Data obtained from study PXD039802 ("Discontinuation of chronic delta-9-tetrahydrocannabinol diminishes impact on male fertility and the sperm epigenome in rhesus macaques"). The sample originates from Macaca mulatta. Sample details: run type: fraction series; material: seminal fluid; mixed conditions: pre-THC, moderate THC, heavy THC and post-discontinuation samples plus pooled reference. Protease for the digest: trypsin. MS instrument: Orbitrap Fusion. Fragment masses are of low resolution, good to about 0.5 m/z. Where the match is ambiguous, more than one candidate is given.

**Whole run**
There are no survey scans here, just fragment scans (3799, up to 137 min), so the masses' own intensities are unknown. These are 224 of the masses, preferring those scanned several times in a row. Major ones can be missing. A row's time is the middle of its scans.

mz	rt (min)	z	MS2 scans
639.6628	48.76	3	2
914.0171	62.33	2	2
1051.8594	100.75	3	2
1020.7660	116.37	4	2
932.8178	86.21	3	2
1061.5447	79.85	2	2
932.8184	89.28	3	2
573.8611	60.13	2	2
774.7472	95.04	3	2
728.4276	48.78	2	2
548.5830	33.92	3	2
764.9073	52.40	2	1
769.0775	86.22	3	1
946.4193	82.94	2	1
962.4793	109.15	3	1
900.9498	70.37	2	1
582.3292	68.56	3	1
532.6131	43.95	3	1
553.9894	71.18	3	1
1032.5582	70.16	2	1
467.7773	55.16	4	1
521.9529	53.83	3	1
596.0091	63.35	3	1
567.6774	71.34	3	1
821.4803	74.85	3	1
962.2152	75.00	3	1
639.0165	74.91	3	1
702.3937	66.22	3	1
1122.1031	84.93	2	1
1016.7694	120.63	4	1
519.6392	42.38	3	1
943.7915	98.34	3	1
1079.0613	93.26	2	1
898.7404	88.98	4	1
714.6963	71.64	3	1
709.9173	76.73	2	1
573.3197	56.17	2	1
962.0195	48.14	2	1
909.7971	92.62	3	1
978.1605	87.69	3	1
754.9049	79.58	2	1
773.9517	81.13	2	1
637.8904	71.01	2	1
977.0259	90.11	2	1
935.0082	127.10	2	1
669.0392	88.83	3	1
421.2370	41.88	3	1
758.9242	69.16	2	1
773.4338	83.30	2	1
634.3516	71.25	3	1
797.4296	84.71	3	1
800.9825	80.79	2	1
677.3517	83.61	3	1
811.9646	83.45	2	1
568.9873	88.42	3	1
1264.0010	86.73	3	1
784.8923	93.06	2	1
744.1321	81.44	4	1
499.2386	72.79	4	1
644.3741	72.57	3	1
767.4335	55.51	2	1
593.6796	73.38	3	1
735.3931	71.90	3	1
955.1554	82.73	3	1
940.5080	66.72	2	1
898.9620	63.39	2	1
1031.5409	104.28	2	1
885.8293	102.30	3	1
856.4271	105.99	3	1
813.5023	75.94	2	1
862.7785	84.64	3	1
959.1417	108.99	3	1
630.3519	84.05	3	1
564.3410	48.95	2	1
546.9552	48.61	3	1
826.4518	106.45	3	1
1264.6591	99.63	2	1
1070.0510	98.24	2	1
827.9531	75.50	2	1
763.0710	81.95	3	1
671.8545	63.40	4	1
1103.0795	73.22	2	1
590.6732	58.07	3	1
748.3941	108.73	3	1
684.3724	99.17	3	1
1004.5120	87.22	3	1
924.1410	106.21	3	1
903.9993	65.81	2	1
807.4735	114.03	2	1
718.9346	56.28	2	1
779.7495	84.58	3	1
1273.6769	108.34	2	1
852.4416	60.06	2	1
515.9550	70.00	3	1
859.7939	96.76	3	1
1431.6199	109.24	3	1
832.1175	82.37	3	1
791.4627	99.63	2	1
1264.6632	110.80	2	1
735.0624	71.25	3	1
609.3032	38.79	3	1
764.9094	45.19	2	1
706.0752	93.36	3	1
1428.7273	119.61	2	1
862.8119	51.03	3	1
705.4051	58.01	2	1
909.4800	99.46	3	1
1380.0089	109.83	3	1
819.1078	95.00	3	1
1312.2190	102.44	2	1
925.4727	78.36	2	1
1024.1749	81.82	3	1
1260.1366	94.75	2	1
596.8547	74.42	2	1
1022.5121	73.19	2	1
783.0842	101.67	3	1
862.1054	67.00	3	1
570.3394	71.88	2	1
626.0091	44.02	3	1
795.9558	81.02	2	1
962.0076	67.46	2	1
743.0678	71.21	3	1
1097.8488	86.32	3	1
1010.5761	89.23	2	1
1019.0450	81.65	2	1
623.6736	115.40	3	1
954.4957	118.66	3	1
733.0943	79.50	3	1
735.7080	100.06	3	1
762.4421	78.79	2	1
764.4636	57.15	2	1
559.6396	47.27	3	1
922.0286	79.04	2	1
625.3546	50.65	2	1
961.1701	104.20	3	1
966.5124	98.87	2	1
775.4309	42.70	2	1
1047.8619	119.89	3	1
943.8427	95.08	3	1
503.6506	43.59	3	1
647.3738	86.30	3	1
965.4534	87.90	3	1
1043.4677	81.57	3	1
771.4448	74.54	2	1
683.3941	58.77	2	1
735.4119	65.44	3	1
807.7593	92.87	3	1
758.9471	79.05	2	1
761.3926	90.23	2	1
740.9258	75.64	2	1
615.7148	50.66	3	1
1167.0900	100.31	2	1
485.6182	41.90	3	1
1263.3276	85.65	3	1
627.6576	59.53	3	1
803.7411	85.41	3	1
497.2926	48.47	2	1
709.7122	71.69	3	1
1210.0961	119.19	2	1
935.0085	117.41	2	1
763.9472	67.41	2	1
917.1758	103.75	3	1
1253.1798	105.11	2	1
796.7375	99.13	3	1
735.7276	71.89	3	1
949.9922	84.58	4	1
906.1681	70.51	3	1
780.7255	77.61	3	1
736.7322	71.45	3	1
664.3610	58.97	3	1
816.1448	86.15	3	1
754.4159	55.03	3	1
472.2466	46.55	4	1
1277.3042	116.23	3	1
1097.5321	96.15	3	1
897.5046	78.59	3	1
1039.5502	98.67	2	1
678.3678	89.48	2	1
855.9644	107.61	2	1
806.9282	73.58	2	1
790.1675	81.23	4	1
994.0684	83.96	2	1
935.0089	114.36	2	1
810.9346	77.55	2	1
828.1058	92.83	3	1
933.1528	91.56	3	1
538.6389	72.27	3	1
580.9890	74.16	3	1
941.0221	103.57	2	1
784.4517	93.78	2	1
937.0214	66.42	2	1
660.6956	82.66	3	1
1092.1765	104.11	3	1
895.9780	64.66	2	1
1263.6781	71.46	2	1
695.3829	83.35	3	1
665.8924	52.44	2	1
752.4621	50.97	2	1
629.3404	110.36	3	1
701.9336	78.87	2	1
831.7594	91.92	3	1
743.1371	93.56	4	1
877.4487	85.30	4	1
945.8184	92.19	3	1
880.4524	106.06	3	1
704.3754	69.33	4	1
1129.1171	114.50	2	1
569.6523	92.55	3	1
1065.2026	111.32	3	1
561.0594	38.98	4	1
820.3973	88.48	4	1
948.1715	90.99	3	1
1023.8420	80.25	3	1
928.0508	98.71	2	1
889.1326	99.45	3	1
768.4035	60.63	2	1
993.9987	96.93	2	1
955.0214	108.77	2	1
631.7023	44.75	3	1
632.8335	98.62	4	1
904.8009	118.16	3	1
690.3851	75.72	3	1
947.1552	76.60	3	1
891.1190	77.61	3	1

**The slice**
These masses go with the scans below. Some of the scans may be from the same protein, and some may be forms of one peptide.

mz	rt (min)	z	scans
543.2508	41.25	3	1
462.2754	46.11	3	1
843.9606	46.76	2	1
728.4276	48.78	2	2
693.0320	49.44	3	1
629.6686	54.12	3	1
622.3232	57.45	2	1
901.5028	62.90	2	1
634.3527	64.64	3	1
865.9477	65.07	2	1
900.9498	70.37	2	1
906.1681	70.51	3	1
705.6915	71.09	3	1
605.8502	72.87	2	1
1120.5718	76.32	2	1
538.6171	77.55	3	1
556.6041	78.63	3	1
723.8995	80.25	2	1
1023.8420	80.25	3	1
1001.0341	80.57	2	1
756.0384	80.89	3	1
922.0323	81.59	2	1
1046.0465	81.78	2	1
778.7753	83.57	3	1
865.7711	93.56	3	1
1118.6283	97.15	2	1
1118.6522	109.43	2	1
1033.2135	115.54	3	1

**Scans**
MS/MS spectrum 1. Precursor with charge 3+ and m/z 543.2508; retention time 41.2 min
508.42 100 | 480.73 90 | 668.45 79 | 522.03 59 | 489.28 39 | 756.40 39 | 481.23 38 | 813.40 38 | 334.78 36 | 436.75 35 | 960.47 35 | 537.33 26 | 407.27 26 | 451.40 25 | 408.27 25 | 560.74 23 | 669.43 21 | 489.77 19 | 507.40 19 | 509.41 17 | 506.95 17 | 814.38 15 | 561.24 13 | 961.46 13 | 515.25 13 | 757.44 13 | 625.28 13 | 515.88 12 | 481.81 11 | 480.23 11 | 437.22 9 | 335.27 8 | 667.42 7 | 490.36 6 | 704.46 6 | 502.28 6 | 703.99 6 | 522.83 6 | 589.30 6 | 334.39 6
ID: (tmtpro)-C(cam)C(cam)MGM(ox)C(cam)GK(tmtpro) (confidence 99%)
From: WAP four-disulfide core domain protein 5 (SLPI, A0A5F7ZQ54)
Explained peaks:
508.42	y_2
480.73	b_5 2+
668.45	y_3
756.40	b_3
813.40	b_4
334.78	y_3 2+
436.75	y_5 2+
960.47	b_5
537.33	parent-H2O 3+
407.27	b_4 2+
451.40	y_1
560.74	b_6 2+
669.43	y_3 isotope
509.41	y_2 isotope
814.38	b_4 isotope
961.46	b_5 isotope
757.44	b_3 isotope
625.28	b_2
502.28	y_6 2+
589.30	b_7 2+

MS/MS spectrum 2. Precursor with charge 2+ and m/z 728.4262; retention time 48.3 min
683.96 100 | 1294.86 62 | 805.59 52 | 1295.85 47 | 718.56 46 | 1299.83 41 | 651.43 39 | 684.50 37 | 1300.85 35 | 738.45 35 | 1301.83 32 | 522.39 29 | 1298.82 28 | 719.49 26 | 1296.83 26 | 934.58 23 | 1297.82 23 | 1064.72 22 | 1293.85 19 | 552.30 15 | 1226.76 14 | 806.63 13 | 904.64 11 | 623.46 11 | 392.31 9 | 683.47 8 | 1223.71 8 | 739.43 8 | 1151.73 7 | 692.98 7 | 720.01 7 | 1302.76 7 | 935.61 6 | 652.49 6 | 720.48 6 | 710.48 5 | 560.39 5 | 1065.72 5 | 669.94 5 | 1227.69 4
ID: (tmtpro)-SC(cam)VSPVK(tmtpro)A (confidence 99%)
From: WAP four-disulfide core domain protein 5 (SLPI, A0A5F7ZQ54)
Explained peaks:
683.96	b_7 2+
805.59	y_5
718.56	y_4
651.43	b_3
738.45	b_4
522.39	y_2
934.58	b_6
1064.72	y_7
552.30	b_2
806.63	y_5 isotope
904.64	y_6
623.46	a_3
392.31	b_1
739.43	b_4 isotope
935.61	b_6 isotope
652.49	b_3 isotope
710.48	a_4
1065.72	y_7 isotope

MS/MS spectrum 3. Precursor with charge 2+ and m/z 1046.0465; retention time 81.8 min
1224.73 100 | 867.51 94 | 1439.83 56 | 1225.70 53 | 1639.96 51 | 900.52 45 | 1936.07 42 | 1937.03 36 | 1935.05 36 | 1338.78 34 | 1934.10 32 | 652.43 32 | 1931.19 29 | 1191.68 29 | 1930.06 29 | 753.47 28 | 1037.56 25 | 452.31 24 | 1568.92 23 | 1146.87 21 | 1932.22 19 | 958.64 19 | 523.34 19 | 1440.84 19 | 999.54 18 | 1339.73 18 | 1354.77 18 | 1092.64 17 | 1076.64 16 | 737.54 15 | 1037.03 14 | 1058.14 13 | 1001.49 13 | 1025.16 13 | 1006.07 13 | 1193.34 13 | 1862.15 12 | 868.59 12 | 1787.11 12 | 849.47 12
ID: (tmtpro)-FAETNPQVYYQASLR (confidence 99%)
From: Low-density lipoprotein receptor-related protein 2 (LRP2, A0A5F8ALS4)
Explained peaks:
1224.73	y_10
867.51	b_5
1439.83	y_12
1225.70	y_10 isotope
1639.96	y_14
900.52	y_7
1338.78	y_11
652.43	b_3
1191.68	b_8
753.47	b_4
452.31	b_1
1568.92	y_13
523.34	b_2
1440.84	y_12 isotope
999.54	y_8
1339.73	y_11 isotope
1354.77	b_9
1092.64	b_7
737.54	y_6
1037.03	parent-H2O 2+
868.59	b_5 isotope
849.47	b_5-H2O

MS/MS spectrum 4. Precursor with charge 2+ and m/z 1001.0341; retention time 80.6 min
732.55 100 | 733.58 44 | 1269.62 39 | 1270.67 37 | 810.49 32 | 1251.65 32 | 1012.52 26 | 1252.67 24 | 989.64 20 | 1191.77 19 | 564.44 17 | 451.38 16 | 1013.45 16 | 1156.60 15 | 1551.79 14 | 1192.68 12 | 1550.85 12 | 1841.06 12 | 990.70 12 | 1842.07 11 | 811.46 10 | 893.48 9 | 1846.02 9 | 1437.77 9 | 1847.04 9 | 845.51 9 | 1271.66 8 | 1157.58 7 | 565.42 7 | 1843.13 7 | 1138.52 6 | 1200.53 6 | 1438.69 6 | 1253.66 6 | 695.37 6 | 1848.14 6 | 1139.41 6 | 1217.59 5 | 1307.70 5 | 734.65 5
ID: (tmtpro)-C(cam)VMDSDGSIPALK(tmtpro) (confidence 99%)
From: ADAM metallopeptidase domain 7 (ADAM7, A0A5K1VF20)
Explained peaks:
732.55	y_4
733.58	y_4 isotope
1269.62	b_9
1270.67	b_9 isotope
810.49	b_4
1251.65	b_9-H2O
1012.52	b_6
1252.67	b_9-H2O isotope
989.64	y_7
1191.77	y_9
564.44	y_2 or b_2
451.38	y_1
1013.45	b_6 isotope
1156.60	b_8
1551.79	b_12 isotope
1192.68	y_9 isotope
1550.85	b_12
990.70	y_7 isotope
811.46	b_4 isotope
1437.77	b_11 or y_11
845.51	y_5
1157.58	b_8 isotope
1138.52	b_8-H2O
695.37	b_3
1139.41	b_8-H2O isotope

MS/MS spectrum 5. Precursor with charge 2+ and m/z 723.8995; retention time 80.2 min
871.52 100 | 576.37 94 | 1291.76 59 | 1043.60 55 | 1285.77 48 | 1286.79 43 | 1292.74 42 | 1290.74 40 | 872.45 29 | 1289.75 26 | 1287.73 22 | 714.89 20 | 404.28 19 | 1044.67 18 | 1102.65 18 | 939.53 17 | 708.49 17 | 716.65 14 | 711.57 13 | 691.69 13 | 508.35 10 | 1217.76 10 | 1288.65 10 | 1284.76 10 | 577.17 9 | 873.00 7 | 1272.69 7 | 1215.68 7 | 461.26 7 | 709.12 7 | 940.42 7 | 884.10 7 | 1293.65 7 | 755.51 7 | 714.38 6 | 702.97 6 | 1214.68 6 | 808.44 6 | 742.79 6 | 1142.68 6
ID: (tmtpro)-VGDYSLYIGR (confidence 99%)
From: Pentraxin family member (APCS, F7H1V9)
Explained peaks:
871.52	y_7
576.37	b_3
1043.60	y_9
872.45	y_7 isotope
714.89	parent-H2O 2+
404.28	b_1
1044.67	y_9 isotope
1102.65	b_7
939.53	b_6
708.49	y_6
711.57	a_4
508.35	y_4
577.17	b_3 isotope
1272.69	b_9
1215.68	b_8
461.26	b_2
940.42	b_6 isotope
808.44	b_5-H2O

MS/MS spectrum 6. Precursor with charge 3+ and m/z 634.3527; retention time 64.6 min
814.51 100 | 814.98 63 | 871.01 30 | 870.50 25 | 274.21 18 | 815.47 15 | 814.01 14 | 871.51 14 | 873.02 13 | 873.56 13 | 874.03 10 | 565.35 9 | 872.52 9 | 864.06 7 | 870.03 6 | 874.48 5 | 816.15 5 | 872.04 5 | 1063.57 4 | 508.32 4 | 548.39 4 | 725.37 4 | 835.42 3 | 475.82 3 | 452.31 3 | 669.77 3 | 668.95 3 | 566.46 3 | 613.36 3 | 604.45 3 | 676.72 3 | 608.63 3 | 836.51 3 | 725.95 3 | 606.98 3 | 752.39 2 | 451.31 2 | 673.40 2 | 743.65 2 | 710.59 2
ID: (tmtpro)-FLPC(cam)EEK(tmtpro)DVR (confidence 99%)
From: ADAM metallopeptidase domain 7 (ADAM7, A0A5K1VF20)
Explained peaks:
814.51	b_8 2+
274.21	y_2
565.35	b_2
864.06	b_9 2+
725.37	y_9 2+
475.82	y_5 2+
452.31	b_1
668.95	y_8 2+
566.46	b_2 isotope

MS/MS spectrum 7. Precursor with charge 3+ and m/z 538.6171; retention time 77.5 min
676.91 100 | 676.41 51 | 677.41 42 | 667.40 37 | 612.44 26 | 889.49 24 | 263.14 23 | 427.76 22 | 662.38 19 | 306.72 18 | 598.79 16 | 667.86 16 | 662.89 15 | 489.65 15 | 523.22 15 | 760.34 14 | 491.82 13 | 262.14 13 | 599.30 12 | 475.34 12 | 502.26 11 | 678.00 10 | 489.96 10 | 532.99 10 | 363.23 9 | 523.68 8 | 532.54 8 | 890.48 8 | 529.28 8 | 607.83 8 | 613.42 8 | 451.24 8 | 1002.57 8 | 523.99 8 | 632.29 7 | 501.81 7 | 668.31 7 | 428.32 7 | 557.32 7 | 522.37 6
ID: (tmtpro)-LGHIEQMTHPF (confidence 99%)
From: Low-density lipoprotein receptor-related protein 2 (LRP2, A0A5F8ALS4)
Explained peaks:
676.41	b_9 2+
667.40	b_9-H2O 2+
612.44	b_3
889.49	y_7
263.14	y_2
427.76	b_5 2+
306.72	b_3 2+
598.79	y_10 2+ or b_8-H2O 2+
760.34	y_6
491.82	b_6 2+
475.34	b_2
532.99	parent-H2O 3+
363.23	b_4 2+
890.48	y_7 isotope
607.83	b_8 2+
613.42	b_3 isotope
1002.57	y_8
632.29	y_5
501.81	y_8 2+
557.32	b_7 2+

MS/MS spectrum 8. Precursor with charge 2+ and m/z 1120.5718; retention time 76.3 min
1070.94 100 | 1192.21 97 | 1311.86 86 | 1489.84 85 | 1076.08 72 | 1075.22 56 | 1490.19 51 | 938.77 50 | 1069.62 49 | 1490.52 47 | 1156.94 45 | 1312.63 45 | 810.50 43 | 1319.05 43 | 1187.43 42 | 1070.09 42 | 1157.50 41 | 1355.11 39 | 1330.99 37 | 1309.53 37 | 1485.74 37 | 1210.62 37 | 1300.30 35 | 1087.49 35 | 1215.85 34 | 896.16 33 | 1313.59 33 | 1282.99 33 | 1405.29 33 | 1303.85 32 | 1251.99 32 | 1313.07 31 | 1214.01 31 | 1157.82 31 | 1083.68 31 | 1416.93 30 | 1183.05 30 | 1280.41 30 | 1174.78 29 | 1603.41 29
ID: none found

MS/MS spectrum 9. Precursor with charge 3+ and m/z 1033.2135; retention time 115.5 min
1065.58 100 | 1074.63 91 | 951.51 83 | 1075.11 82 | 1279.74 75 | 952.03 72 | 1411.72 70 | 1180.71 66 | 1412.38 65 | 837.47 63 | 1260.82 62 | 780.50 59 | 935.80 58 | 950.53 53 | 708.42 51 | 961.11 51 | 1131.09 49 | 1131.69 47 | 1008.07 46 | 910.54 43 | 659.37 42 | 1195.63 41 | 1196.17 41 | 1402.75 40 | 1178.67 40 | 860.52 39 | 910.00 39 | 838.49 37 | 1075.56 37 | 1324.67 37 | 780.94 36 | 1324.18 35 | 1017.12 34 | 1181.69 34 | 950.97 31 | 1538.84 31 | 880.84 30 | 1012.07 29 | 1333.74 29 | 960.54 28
ID: (tmtpro)-TLFTGNLEHLEC(cam)VTLDIEEQK(tmtpro) (confidence 99%)
From: Low-density lipoprotein receptor-related protein 2 (LRP2, A0A5F8ALS4)
Explained peaks:
1065.58	y_6
1074.63	b_16 2+
1279.74	y_8
1180.71	b_8
837.47	y_4
780.50	b_11 2+
950.53	y_5
708.42	y_3
1131.09	b_17 2+
659.37	b_9 2+
1195.63	b_18 2+
1178.67	y_7
860.52	b_12 2+ or y_19 3+
910.00	b_13 2+
838.49	y_4 isotope
1324.18	b_20 2+
1017.12	b_15 2+
1181.69	b_8 isotope
1538.84	y_10
960.54	b_14 2+

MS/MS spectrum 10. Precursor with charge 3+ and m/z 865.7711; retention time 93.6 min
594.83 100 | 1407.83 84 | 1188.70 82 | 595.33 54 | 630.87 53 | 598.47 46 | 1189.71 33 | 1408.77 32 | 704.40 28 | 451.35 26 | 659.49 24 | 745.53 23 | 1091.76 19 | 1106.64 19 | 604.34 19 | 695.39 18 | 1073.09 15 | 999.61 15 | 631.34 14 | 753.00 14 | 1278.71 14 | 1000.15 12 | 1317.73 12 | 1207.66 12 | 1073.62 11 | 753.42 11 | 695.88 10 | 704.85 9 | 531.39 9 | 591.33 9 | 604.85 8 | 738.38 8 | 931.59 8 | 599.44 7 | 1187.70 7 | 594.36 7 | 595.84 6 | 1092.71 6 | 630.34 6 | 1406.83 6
ID: (tmtpro)-LIQNM(ox)DATAEPC(cam)ADFFK(tmtpro) (confidence 99%)
From: Neprilysin (MME, F7H3Y6)
Explained peaks:
594.83	y_7 2+
1407.83	b_10
1188.70	y_7
630.87	b_9-H2O 2+
598.47	y_2
1189.71	y_7 isotope
1408.77	b_10 isotope
704.40	b_10 2+
451.35	y_1
659.49	b_3 or y_8 2+
745.53	y_3
1091.76	y_6
1106.64	b_7
604.34	b_8 2+
1073.09	b_16 2+
999.61	b_15 2+
753.00	b_11 2+
1278.71	b_9
1317.73	y_8
1207.66	b_8
531.39	b_2
931.59	y_5
599.44	y_2 isotope
1092.71	y_6 isotope

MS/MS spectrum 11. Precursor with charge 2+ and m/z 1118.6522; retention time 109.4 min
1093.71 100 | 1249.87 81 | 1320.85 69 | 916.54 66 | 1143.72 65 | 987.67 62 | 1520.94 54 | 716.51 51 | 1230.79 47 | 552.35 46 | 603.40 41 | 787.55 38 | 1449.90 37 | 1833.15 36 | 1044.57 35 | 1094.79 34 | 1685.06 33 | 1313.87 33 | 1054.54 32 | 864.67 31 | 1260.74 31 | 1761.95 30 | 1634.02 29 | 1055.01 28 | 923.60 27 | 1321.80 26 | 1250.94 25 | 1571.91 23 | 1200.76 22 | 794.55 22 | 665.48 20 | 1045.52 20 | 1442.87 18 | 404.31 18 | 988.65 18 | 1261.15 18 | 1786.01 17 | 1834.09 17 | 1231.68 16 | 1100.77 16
ID: (tmtpro)-VAGALAEAGVGLEEITK(tmtpro) (confidence 99%)
From: Triokinase/FMN cyclase (TKFC, A0A1D5QHT8)
Explained peaks:
1093.71	y_7
1249.87	y_9
1320.85	y_10
916.54	b_7
1143.72	b_10
987.67	b_8
1520.94	y_12
716.51	b_5
552.35	y_2
603.40	b_4
787.55	b_6
1449.90	y_11
1833.15	y_16
1044.57	b_9
1094.79	y_7 isotope
1685.06	b_15
1313.87	b_12
1761.95	y_15
1634.02	y_13
923.60	y_5
1321.80	y_10 isotope
1250.94	y_9 isotope
1571.91	b_14
1200.76	b_11
794.55	y_4
665.48	y_3
1045.52	b_9 isotope
1442.87	b_13
404.31	b_1
988.65	b_8 isotope
1786.01	b_16
1834.09	y_16 isotope

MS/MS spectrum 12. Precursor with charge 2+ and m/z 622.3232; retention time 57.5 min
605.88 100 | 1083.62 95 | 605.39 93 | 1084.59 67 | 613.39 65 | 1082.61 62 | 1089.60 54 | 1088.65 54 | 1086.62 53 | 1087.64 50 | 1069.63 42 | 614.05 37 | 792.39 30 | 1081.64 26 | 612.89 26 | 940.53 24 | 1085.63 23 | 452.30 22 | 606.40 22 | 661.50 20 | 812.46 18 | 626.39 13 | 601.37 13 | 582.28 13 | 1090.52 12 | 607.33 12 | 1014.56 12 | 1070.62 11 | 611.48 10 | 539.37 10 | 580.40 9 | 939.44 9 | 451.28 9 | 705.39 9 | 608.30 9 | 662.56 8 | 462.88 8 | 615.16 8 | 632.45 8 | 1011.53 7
ID: (tmtpro)-FSSWQER (confidence 99%)
From: ADAM metallopeptidase domain 7 (ADAM7, A0A5K1VF20)
Explained peaks:
613.39	parent-H2O 2+
1069.63	b_6
792.39	y_6
940.53	b_5
452.30	b_1
812.46	b_4
626.39	b_3
1070.62	b_6 isotope
539.37	b_2
705.39	y_5

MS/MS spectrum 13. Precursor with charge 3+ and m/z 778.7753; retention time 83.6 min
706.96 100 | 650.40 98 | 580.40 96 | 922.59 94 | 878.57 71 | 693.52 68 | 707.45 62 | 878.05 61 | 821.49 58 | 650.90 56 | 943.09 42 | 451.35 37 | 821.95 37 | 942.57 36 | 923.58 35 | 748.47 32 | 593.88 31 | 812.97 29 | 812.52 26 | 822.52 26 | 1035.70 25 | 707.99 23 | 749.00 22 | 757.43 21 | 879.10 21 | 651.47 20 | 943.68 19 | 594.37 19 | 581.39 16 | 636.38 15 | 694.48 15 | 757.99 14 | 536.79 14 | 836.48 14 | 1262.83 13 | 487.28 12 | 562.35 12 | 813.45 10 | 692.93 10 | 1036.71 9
ID: (tmtpro)-ESVTDHVNLITQLEK(tmtpro) (confidence 99%)
From: Pentraxin family member (APCS, F7H1V9)
Explained peaks:
706.96	b_10 2+
650.40	b_9 2+
580.40	y_2
922.59	y_5
693.52	y_3
878.05	b_13 2+
821.49	y_4
451.35	y_1
942.57	b_14 2+
923.58	y_5 isotope
748.47	b_11-H2O 2+
593.88	b_8 2+
812.52	b_12-H2O 2+
1035.70	y_6
757.43	b_11 2+
581.39	y_2 isotope
694.48	y_3 isotope
536.79	b_7 2+
836.48	b_5
1262.83	y_8
487.28	b_6 2+
562.35	y_2-H2O
1036.71	y_6 isotope

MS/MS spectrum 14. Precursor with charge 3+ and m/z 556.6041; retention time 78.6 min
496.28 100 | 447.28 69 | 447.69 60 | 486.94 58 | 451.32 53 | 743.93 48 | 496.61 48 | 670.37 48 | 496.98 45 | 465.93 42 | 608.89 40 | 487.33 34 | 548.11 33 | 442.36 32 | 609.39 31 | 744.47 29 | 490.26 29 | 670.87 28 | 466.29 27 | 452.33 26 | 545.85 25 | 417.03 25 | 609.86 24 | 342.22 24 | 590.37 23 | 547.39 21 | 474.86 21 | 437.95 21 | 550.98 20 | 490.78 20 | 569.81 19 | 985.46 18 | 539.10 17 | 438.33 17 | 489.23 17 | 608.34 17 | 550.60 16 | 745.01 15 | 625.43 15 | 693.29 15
ID: (tmtpro)-HLQIMDHC(cam)FY (confidence 98%)
From: ADAM metallopeptidase domain 7 (ADAM7, A0A5K1VF20)
Explained peaks:
496.28	b_9 3+
447.28	b_8 3+
743.93	b_9 2+
670.37	b_8 2+
442.36	b_1
342.22	b_3 2+
590.37	b_7 2+
550.98	parent-H2O 3+
985.46	y_7
489.23	y_3

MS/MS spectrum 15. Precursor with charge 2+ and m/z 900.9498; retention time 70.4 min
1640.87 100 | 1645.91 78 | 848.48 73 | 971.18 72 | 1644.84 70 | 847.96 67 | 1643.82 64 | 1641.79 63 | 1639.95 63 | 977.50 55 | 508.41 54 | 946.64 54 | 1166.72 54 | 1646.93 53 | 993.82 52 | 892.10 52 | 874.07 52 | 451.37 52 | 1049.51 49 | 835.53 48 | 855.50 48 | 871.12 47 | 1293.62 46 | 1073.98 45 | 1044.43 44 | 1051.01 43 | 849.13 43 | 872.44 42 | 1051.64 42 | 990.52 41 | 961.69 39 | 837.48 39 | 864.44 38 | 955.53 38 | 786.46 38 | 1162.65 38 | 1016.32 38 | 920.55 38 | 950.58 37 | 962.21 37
ID: (tmtpro)-NSEGYC(cam)FMGK(tmtpro) (confidence 99%)
From: ADAM metallopeptidase domain 7 (ADAM7, A0A5K1VF20)
Explained peaks:
508.41	y_2
946.64	y_5
1166.72	y_7
892.10	parent-H2O 2+
451.37	y_1
855.50	b_5
1293.62	b_8
837.48	b_5-H2O
786.46	y_4
1162.65	b_7

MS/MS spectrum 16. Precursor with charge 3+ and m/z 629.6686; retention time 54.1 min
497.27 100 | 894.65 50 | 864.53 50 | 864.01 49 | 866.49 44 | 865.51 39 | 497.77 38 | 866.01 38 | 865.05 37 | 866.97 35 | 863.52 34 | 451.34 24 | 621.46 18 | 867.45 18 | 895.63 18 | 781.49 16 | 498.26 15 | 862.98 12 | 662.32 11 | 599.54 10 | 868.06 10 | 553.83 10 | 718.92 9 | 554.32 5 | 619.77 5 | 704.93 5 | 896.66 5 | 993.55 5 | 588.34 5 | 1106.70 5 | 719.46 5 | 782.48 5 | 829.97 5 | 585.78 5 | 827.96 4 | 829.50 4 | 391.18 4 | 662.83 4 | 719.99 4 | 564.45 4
ID: (tmtpro)-RC(cam)C(cam)PDIC(cam)GIK(tmtpro) (confidence 99%)
From: WAP four-disulfide core domain protein 5 (SLPI, A0A5F7ZQ54)
Explained peaks:
497.27	b_5 2+
894.65	y_5
451.34	y_1
621.46	y_3
895.63	y_5 isotope
781.49	y_4
662.32	b_8 2+
553.83	y_7 2+ or b_6 2+
718.92	b_9 2+
704.93	y_9-H2O 2+
993.55	b_5
1106.70	y_7
782.48	y_4 isotope
564.45	y_2

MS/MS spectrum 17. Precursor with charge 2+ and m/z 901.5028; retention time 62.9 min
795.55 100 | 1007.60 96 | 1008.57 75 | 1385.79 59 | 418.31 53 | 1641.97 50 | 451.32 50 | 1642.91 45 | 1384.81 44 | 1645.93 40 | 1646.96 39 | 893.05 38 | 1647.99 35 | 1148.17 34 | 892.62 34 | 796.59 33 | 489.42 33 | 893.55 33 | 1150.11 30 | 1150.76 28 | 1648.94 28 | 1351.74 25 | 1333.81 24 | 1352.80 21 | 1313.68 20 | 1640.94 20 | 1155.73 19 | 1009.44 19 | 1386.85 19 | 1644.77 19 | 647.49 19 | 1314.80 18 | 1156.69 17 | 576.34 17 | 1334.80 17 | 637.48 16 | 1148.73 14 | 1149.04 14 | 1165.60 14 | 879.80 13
ID: (tmtpro)-IASANMDGTSVK(tmtpro) (confidence 99%)
From: Low-density lipoprotein receptor-related protein 2 (LRP2, A0A5F8ALS4)
Explained peaks:
795.55	y_5
1007.60	b_7
1008.57	b_7 isotope
418.31	b_1
451.32	y_1
1384.81	y_11
796.59	y_5 isotope
489.42	b_2
1351.74	b_11
1333.81	b_11-H2O
1352.80	b_11 isotope
1313.68	y_10
1155.73	y_8
647.49	b_4
1314.80	y_10 isotope
1156.69	y_8 isotope
576.34	b_3
1334.80	b_11-H2O isotope
637.48	y_3
1148.73	b_9-NH3
1165.60	b_9

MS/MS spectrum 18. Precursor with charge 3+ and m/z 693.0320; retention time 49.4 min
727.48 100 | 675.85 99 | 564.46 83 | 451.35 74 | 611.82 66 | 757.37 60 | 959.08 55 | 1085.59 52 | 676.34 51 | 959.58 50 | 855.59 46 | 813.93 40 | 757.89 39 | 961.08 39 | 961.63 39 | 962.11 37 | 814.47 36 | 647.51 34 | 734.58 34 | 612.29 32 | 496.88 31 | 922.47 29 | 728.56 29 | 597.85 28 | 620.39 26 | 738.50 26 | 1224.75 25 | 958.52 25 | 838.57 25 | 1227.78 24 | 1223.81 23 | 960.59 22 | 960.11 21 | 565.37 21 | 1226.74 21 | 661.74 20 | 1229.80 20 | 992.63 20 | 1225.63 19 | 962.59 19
ID: (tmtpro)-C(cam)SQNQYHQYLK(tmtpro) (confidence 99%)
From: ADAM metallopeptidase domain 7 (ADAM7, A0A5K1VF20)
Explained peaks:
727.48	y_3
675.85	b_8 2+
564.46	y_2
451.35	y_1
611.82	b_7 2+
757.37	b_9 2+
1085.59	b_6
855.59	y_4
813.93	b_10 2+
496.88	y_5 2+
922.47	b_5
728.56	y_3 isotope
838.57	y_4-NH3
565.37	y_2 isotope
992.63	y_5

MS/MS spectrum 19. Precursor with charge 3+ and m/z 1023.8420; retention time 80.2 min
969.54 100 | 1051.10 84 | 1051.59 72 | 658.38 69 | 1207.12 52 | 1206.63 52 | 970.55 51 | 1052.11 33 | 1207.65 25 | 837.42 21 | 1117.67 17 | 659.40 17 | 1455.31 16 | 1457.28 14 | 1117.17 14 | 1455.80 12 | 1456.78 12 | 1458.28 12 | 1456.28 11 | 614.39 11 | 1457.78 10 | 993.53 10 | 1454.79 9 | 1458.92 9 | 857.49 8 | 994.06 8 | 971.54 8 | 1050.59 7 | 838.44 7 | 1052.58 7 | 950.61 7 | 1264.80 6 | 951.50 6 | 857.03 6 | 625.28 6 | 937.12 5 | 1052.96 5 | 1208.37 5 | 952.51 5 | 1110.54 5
ID: (tmtpro)-C(cam)C(cam)PDIC(cam)GIK(tmtpro)C(cam)LDPVDTPSPTR (confidence 99%)
From: WAP four-disulfide core domain protein 5 (SLPI, A0A5F7ZQ54)
Explained peaks:
969.54	y_9
1051.10	b_12 2+
658.38	y_6
1206.63	b_15 2+
970.55	y_9 isotope
837.42	b_4
659.40	y_6 isotope
1117.17	y_17 2+
993.53	b_11 2+
838.44	b_4 isotope
950.61	b_5
857.03	b_9 2+
625.28	b_2
937.12	b_10 2+
1110.54	b_6

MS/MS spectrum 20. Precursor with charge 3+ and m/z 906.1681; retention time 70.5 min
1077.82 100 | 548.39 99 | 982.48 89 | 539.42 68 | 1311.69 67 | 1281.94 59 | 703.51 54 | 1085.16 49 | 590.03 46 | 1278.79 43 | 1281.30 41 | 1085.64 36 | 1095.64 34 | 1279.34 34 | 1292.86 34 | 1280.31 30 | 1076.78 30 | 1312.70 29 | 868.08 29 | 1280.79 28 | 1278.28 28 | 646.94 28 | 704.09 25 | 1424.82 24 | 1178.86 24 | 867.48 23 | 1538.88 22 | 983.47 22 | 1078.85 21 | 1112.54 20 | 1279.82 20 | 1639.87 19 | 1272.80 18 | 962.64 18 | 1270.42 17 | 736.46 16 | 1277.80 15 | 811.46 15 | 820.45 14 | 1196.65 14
ID: (tmtpro)-SESQMDITDINTPK(tmtpro)PK(tmtpro) (confidence 99%)
From: Neprilysin (MME, F7H3Y6)
Explained peaks:
1077.82	y_4
548.39	y_2
982.48	b_6
539.42	y_4 2+
1311.69	b_9
1085.16	b_14 2+
590.03	b_8-H2O 2+ or y_5 2+
1095.64	b_7
1292.86	y_6
1312.70	b_9 isotope
868.08	y_10 2+
646.94	y_6 2+
1424.82	b_10
1178.86	y_5
867.48	b_5
1538.88	b_11
983.47	b_6 isotope
1078.85	y_4 isotope
1639.87	b_12
736.46	b_4
811.46	b_12-H2O 2+ or y_9 2+
820.45	b_12 2+
1196.65	b_8

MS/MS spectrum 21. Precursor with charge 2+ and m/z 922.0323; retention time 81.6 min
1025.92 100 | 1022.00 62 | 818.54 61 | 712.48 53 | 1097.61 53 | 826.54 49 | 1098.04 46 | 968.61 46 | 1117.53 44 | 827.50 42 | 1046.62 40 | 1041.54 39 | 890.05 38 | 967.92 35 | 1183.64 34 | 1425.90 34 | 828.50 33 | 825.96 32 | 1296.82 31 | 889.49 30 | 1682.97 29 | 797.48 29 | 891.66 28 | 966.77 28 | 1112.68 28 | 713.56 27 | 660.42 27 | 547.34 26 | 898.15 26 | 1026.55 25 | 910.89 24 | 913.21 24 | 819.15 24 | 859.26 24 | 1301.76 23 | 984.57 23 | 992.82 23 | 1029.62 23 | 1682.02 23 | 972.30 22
ID: (tmtpro)-IELHSNIETTLLR (confidence 90%)
From: ADAM metallopeptidase domain 7 (ADAM7, A0A5K1VF20)
Explained peaks:
1046.62	y_9
1183.64	y_10
1425.90	y_12
1296.82	y_11
797.48	b_4
660.42	b_3
547.34	b_2
913.21	parent-H2O 2+
1029.62	y_9-NH3

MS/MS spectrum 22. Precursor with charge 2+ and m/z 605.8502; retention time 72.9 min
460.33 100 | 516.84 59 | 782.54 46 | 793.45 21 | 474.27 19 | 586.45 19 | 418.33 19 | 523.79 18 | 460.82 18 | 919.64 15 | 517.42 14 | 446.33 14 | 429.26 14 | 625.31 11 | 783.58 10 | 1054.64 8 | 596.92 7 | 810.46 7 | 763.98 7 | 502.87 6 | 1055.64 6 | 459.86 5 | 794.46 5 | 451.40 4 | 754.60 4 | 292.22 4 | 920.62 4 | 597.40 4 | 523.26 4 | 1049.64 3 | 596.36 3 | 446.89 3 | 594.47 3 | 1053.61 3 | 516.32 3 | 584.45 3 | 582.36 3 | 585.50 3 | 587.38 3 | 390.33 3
ID: (tmtpro)-LPAPVHIC(cam) (confidence 98%)
From: Pentraxin family member (APCS, F7H1V9)
Explained peaks:
460.33	b_6 2+
516.84	b_7 2+
782.54	b_5
793.45	y_7
586.45	b_3
418.33	b_1
919.64	b_6
429.26	y_3
625.31	y_5
783.58	b_5 isotope
596.92	parent-H2O 2+
794.46	y_7 isotope
754.60	a_5
292.22	y_2
920.62	b_6 isotope
587.38	b_3 isotope
390.33	a_1

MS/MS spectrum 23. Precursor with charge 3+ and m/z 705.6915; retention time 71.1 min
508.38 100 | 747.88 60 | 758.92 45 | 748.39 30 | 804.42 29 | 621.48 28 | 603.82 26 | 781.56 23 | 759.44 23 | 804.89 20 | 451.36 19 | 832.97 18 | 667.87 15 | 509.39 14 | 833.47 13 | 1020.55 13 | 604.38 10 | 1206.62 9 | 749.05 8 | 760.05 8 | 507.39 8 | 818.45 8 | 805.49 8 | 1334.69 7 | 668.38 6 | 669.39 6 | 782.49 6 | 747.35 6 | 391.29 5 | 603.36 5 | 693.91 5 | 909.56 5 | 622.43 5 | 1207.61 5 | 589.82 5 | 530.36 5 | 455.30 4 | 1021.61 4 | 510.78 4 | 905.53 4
ID: (tmtpro)-PQC(cam)QSDWQC(cam)LGK(tmtpro) (confidence 99%)
From: WAP four-disulfide core domain protein 5 (SLPI, A0A5F7ZQ54)
Explained peaks:
508.38	y_2
747.88	b_9 2+
804.42	b_10 2+
621.48	y_3
603.82	b_7 2+
781.56	y_4
451.36	y_1
832.97	b_11 2+
667.87	b_8 2+
509.39	y_2 isotope
1020.55	b_6
1206.62	b_7
818.45	b_4
1334.69	b_8
782.49	y_4 isotope
391.29	y_4 2+
909.56	y_5
622.43	y_3 isotope
1207.61	b_7 isotope
530.36	b_2
455.30	y_5 2+
1021.61	b_6 isotope
510.78	b_6 2+
905.53	b_5

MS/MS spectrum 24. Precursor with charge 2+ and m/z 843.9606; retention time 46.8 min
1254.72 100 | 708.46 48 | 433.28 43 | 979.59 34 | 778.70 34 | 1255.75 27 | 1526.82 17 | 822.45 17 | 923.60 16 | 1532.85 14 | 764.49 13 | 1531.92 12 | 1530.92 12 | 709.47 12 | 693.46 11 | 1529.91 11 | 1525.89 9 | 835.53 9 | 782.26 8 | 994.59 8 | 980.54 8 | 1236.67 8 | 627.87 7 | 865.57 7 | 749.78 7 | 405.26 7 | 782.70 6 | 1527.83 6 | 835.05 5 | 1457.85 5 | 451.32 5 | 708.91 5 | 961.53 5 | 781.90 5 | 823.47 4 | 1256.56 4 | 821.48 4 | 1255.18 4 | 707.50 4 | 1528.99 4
ID: (tmtpro)-QPYATNPC(cam)K(tmtpro) (confidence 99%)
From: Low-density lipoprotein receptor-related protein 2 (LRP2, A0A5F8ALS4)
Explained peaks:
1254.72	y_8
708.46	y_3
433.28	b_1
979.59	b_6
822.45	y_4
923.60	y_5
764.49	b_4
693.46	b_3
994.59	y_6
980.54	b_6 isotope
627.87	y_8 2+
865.57	b_5
405.26	a_1
835.05	parent-H2O 2+
451.32	y_1
961.53	b_6-H2O
823.47	y_4 isotope

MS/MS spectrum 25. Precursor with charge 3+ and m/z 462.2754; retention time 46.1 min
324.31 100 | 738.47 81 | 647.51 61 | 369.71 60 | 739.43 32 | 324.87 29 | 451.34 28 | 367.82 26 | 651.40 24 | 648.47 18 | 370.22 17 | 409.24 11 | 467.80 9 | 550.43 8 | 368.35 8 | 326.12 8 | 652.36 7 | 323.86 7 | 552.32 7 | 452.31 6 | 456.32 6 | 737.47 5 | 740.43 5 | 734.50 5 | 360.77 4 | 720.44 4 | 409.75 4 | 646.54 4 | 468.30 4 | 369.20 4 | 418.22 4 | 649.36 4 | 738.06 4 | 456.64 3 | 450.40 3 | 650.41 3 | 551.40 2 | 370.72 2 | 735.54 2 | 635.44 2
Compared with scan 2, this peptide measures about 71.03 Da lighter. Shared peaks include scan 2's b_2, b_3 and b_4. Shifted by that mass: that scan's y_2 to 451.34 (y_1 here), y_4 to 647.51 (y_3 here), y_5 to 734.50 (y_4 here).
ID: (tmtpro)-SC(cam)VSPVK(tmtpro) (confidence 99%)
From: WAP four-disulfide core domain protein 5 (SLPI, A0A5F7ZQ54)
Explained peaks:
324.31	y_3 2+
738.47	b_4
647.51	y_3
369.71	b_4 2+
739.43	b_4 isotope
451.34	y_1
367.82	y_4 2+
651.40	b_3
648.47	y_3 isotope
409.24	b_5-H2O 2+
467.80	b_6 2+
550.43	y_2
652.36	b_3 isotope
552.32	b_2
452.31	y_1 isotope
734.50	y_4
720.44	b_4-H2O
418.22	b_5 2+
551.40	y_2 isotope
735.54	y_4 isotope

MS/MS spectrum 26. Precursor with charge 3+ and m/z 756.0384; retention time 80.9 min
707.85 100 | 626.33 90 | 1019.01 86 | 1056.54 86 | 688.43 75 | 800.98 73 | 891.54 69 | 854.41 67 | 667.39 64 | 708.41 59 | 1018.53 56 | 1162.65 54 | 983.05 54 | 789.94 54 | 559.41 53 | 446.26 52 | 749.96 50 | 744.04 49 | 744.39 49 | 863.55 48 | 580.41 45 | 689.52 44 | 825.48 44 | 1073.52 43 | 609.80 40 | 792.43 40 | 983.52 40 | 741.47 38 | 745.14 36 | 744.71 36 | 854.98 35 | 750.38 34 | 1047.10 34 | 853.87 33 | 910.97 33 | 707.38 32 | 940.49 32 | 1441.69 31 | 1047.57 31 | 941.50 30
ID: not identified

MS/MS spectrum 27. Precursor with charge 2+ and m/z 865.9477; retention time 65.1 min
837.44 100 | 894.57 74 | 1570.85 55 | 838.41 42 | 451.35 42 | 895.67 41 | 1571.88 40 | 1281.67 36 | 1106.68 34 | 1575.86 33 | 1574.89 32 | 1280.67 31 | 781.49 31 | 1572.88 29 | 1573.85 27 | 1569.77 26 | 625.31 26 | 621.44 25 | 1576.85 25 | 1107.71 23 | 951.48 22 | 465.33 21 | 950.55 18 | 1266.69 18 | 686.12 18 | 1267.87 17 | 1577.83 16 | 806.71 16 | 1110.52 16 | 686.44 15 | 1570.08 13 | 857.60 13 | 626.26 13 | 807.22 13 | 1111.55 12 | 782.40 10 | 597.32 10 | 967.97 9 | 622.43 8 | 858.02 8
Compared with scan 16, this peptide measures about 156.10 Da lighter. The peaks in common include that scan's y_1, y_3, y_4, y_5 and y_7. Moved by the same mass: that scan's b_5 to 837.44 (b_4 here).
ID: (tmtpro)-C(cam)C(cam)PDIC(cam)GIK(tmtpro) (confidence 99%)
From: WAP four-disulfide core domain protein 5 (SLPI, A0A5F7ZQ54)
Explained peaks:
837.44	b_4
894.57	y_5
838.41	b_4 isotope
451.35	y_1
895.67	y_5 isotope
1106.68	y_7
1280.67	b_8
781.49	y_4
625.31	b_2
621.44	y_3
1107.71	y_7 isotope
465.33	b_1
950.55	b_5
1266.69	y_8
1267.87	y_8 isotope
1110.52	b_6
626.26	b_2 isotope
1111.55	b_6 isotope
782.40	y_4 isotope
597.32	a_2
622.43	y_3 isotope

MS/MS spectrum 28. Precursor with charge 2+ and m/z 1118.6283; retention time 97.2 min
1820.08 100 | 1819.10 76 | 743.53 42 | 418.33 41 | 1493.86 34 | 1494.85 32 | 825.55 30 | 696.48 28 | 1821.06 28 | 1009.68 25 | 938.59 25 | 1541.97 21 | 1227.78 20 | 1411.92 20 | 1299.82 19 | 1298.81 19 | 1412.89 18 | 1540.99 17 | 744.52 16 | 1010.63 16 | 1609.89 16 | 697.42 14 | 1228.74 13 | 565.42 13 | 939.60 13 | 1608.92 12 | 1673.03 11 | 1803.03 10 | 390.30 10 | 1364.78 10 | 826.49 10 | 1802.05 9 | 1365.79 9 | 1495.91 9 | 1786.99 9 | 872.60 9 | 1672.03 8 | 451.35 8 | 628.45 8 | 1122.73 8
ID: (tmtpro)-LPIDENQLALEMNK(tmtpro) (confidence 99%)
From: Neprilysin (MME, F7H3Y6)
Explained peaks:
1820.08	y_13 isotope
1819.10	y_13
743.53	b_4
418.33	b_1
1493.86	y_10
1494.85	y_10 isotope
825.55	y_4
696.48	y_3
1009.68	y_6
938.59	y_5
1227.78	b_8
1411.92	b_10
1299.82	b_9 isotope
1298.81	b_9
1412.89	b_10 isotope
1540.99	b_11
744.52	b_4 isotope
1010.63	y_6 isotope
697.42	y_3 isotope
1228.74	b_8 isotope
565.42	y_2
939.60	y_5 isotope
1608.92	y_11
1673.03	b_12 isotope
1803.03	y_13-NH3 isotope
390.30	a_1
1364.78	y_9
826.49	y_4 isotope
1802.05	y_13-NH3
1365.79	y_9 isotope
872.60	b_5
1672.03	b_12
451.35	y_1
628.45	b_3
1122.73	y_7

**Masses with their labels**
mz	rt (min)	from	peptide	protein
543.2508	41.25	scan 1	(tmtpro)-C(cam)C(cam)MGM(ox)C(cam)GK(tmtpro)	SLPI
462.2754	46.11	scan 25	(tmtpro)-SC(cam)VSPVK(tmtpro)	SLPI
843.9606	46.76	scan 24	(tmtpro)-QPYATNPC(cam)K(tmtpro)	LRP2
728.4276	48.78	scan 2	(tmtpro)-SC(cam)VSPVK(tmtpro)A	SLPI
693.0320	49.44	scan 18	(tmtpro)-C(cam)SQNQYHQYLK(tmtpro)	ADAM7
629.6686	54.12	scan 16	(tmtpro)-RC(cam)C(cam)PDIC(cam)GIK(tmtpro)	SLPI
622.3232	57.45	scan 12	(tmtpro)-FSSWQER	ADAM7
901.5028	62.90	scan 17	(tmtpro)-IASANMDGTSVK(tmtpro)	LRP2
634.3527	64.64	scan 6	(tmtpro)-FLPC(cam)EEK(tmtpro)DVR	ADAM7
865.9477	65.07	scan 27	(tmtpro)-C(cam)C(cam)PDIC(cam)GIK(tmtpro)	SLPI
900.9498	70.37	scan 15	(tmtpro)-NSEGYC(cam)FMGK(tmtpro)	ADAM7
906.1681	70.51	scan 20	(tmtpro)-SESQMDITDINTPK(tmtpro)PK(tmtpro)	MME
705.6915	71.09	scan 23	(tmtpro)-PQC(cam)QSDWQC(cam)LGK(tmtpro)	SLPI
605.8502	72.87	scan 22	(tmtpro)-LPAPVHIC(cam)	APCS
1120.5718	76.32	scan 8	unknown	-
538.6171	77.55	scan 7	(tmtpro)-LGHIEQMTHPF	LRP2
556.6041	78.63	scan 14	(tmtpro)-HLQIMDHC(cam)FY	ADAM7
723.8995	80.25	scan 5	(tmtpro)-VGDYSLYIGR	APCS
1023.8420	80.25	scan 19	(tmtpro)-C(cam)C(cam)PDIC(cam)GIK(tmtpro)C(cam)LDPVDTPSPTR	SLPI
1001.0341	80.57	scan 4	(tmtpro)-C(cam)VMDSDGSIPALK(tmtpro)	ADAM7
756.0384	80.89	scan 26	unknown	-
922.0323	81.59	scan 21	(tmtpro)-IELHSNIETTLLR	ADAM7
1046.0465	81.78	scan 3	(tmtpro)-FAETNPQVYYQASLR	LRP2
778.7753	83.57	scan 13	(tmtpro)-ESVTDHVNLITQLEK(tmtpro)	APCS
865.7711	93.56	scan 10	(tmtpro)-LIQNM(ox)DATAEPC(cam)ADFFK(tmtpro)	MME
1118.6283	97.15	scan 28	(tmtpro)-LPIDENQLALEMNK(tmtpro)	MME
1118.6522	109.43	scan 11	(tmtpro)-VAGALAEAGVGLEEITK(tmtpro)	TKFC
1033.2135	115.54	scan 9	(tmtpro)-TLFTGNLEHLEC(cam)VTLDIEEQK(tmtpro)	LRP2

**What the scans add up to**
- Scans 1, 2, 16, 19, 23, 25 and 27: 7 peptides of WAP four-disulfide core domain protein 5 (SLPI, A0A5F7ZQ54). These scans cover residues 49-60, 62-83 and 117-132 of its 132 residues.
- Scans 3, 7, 9, 17 and 24: 5 peptides of Low-density lipoprotein receptor-related protein 2 (LRP2, A0A5F8ALS4). These scans cover residues 630-644, 656-664, 907-917 and 1905-1937 of its 4660 residues.
- Scans 4, 6, 12, 14, 15, 18 and 21: 7 peptides of ADAM metallopeptidase domain 7 (ADAM7, A0A5K1VF20). These scans cover residues 100-109, 258-277, 357-369, 373-383, 494-503 and 546-555 of its 776 residues.
- Scans 5, 13 and 22: 3 peptides of Pentraxin family member (APCS, F7H1V9). These scans cover residues 33-47, 87-96 and 107-114 of its 223 residues.
- Scans 10, 20 and 28: 3 peptides of Neprilysin (MME, F7H3Y6). These scans cover residues 4-19, 69-85 and 262-275 of its 750 residues.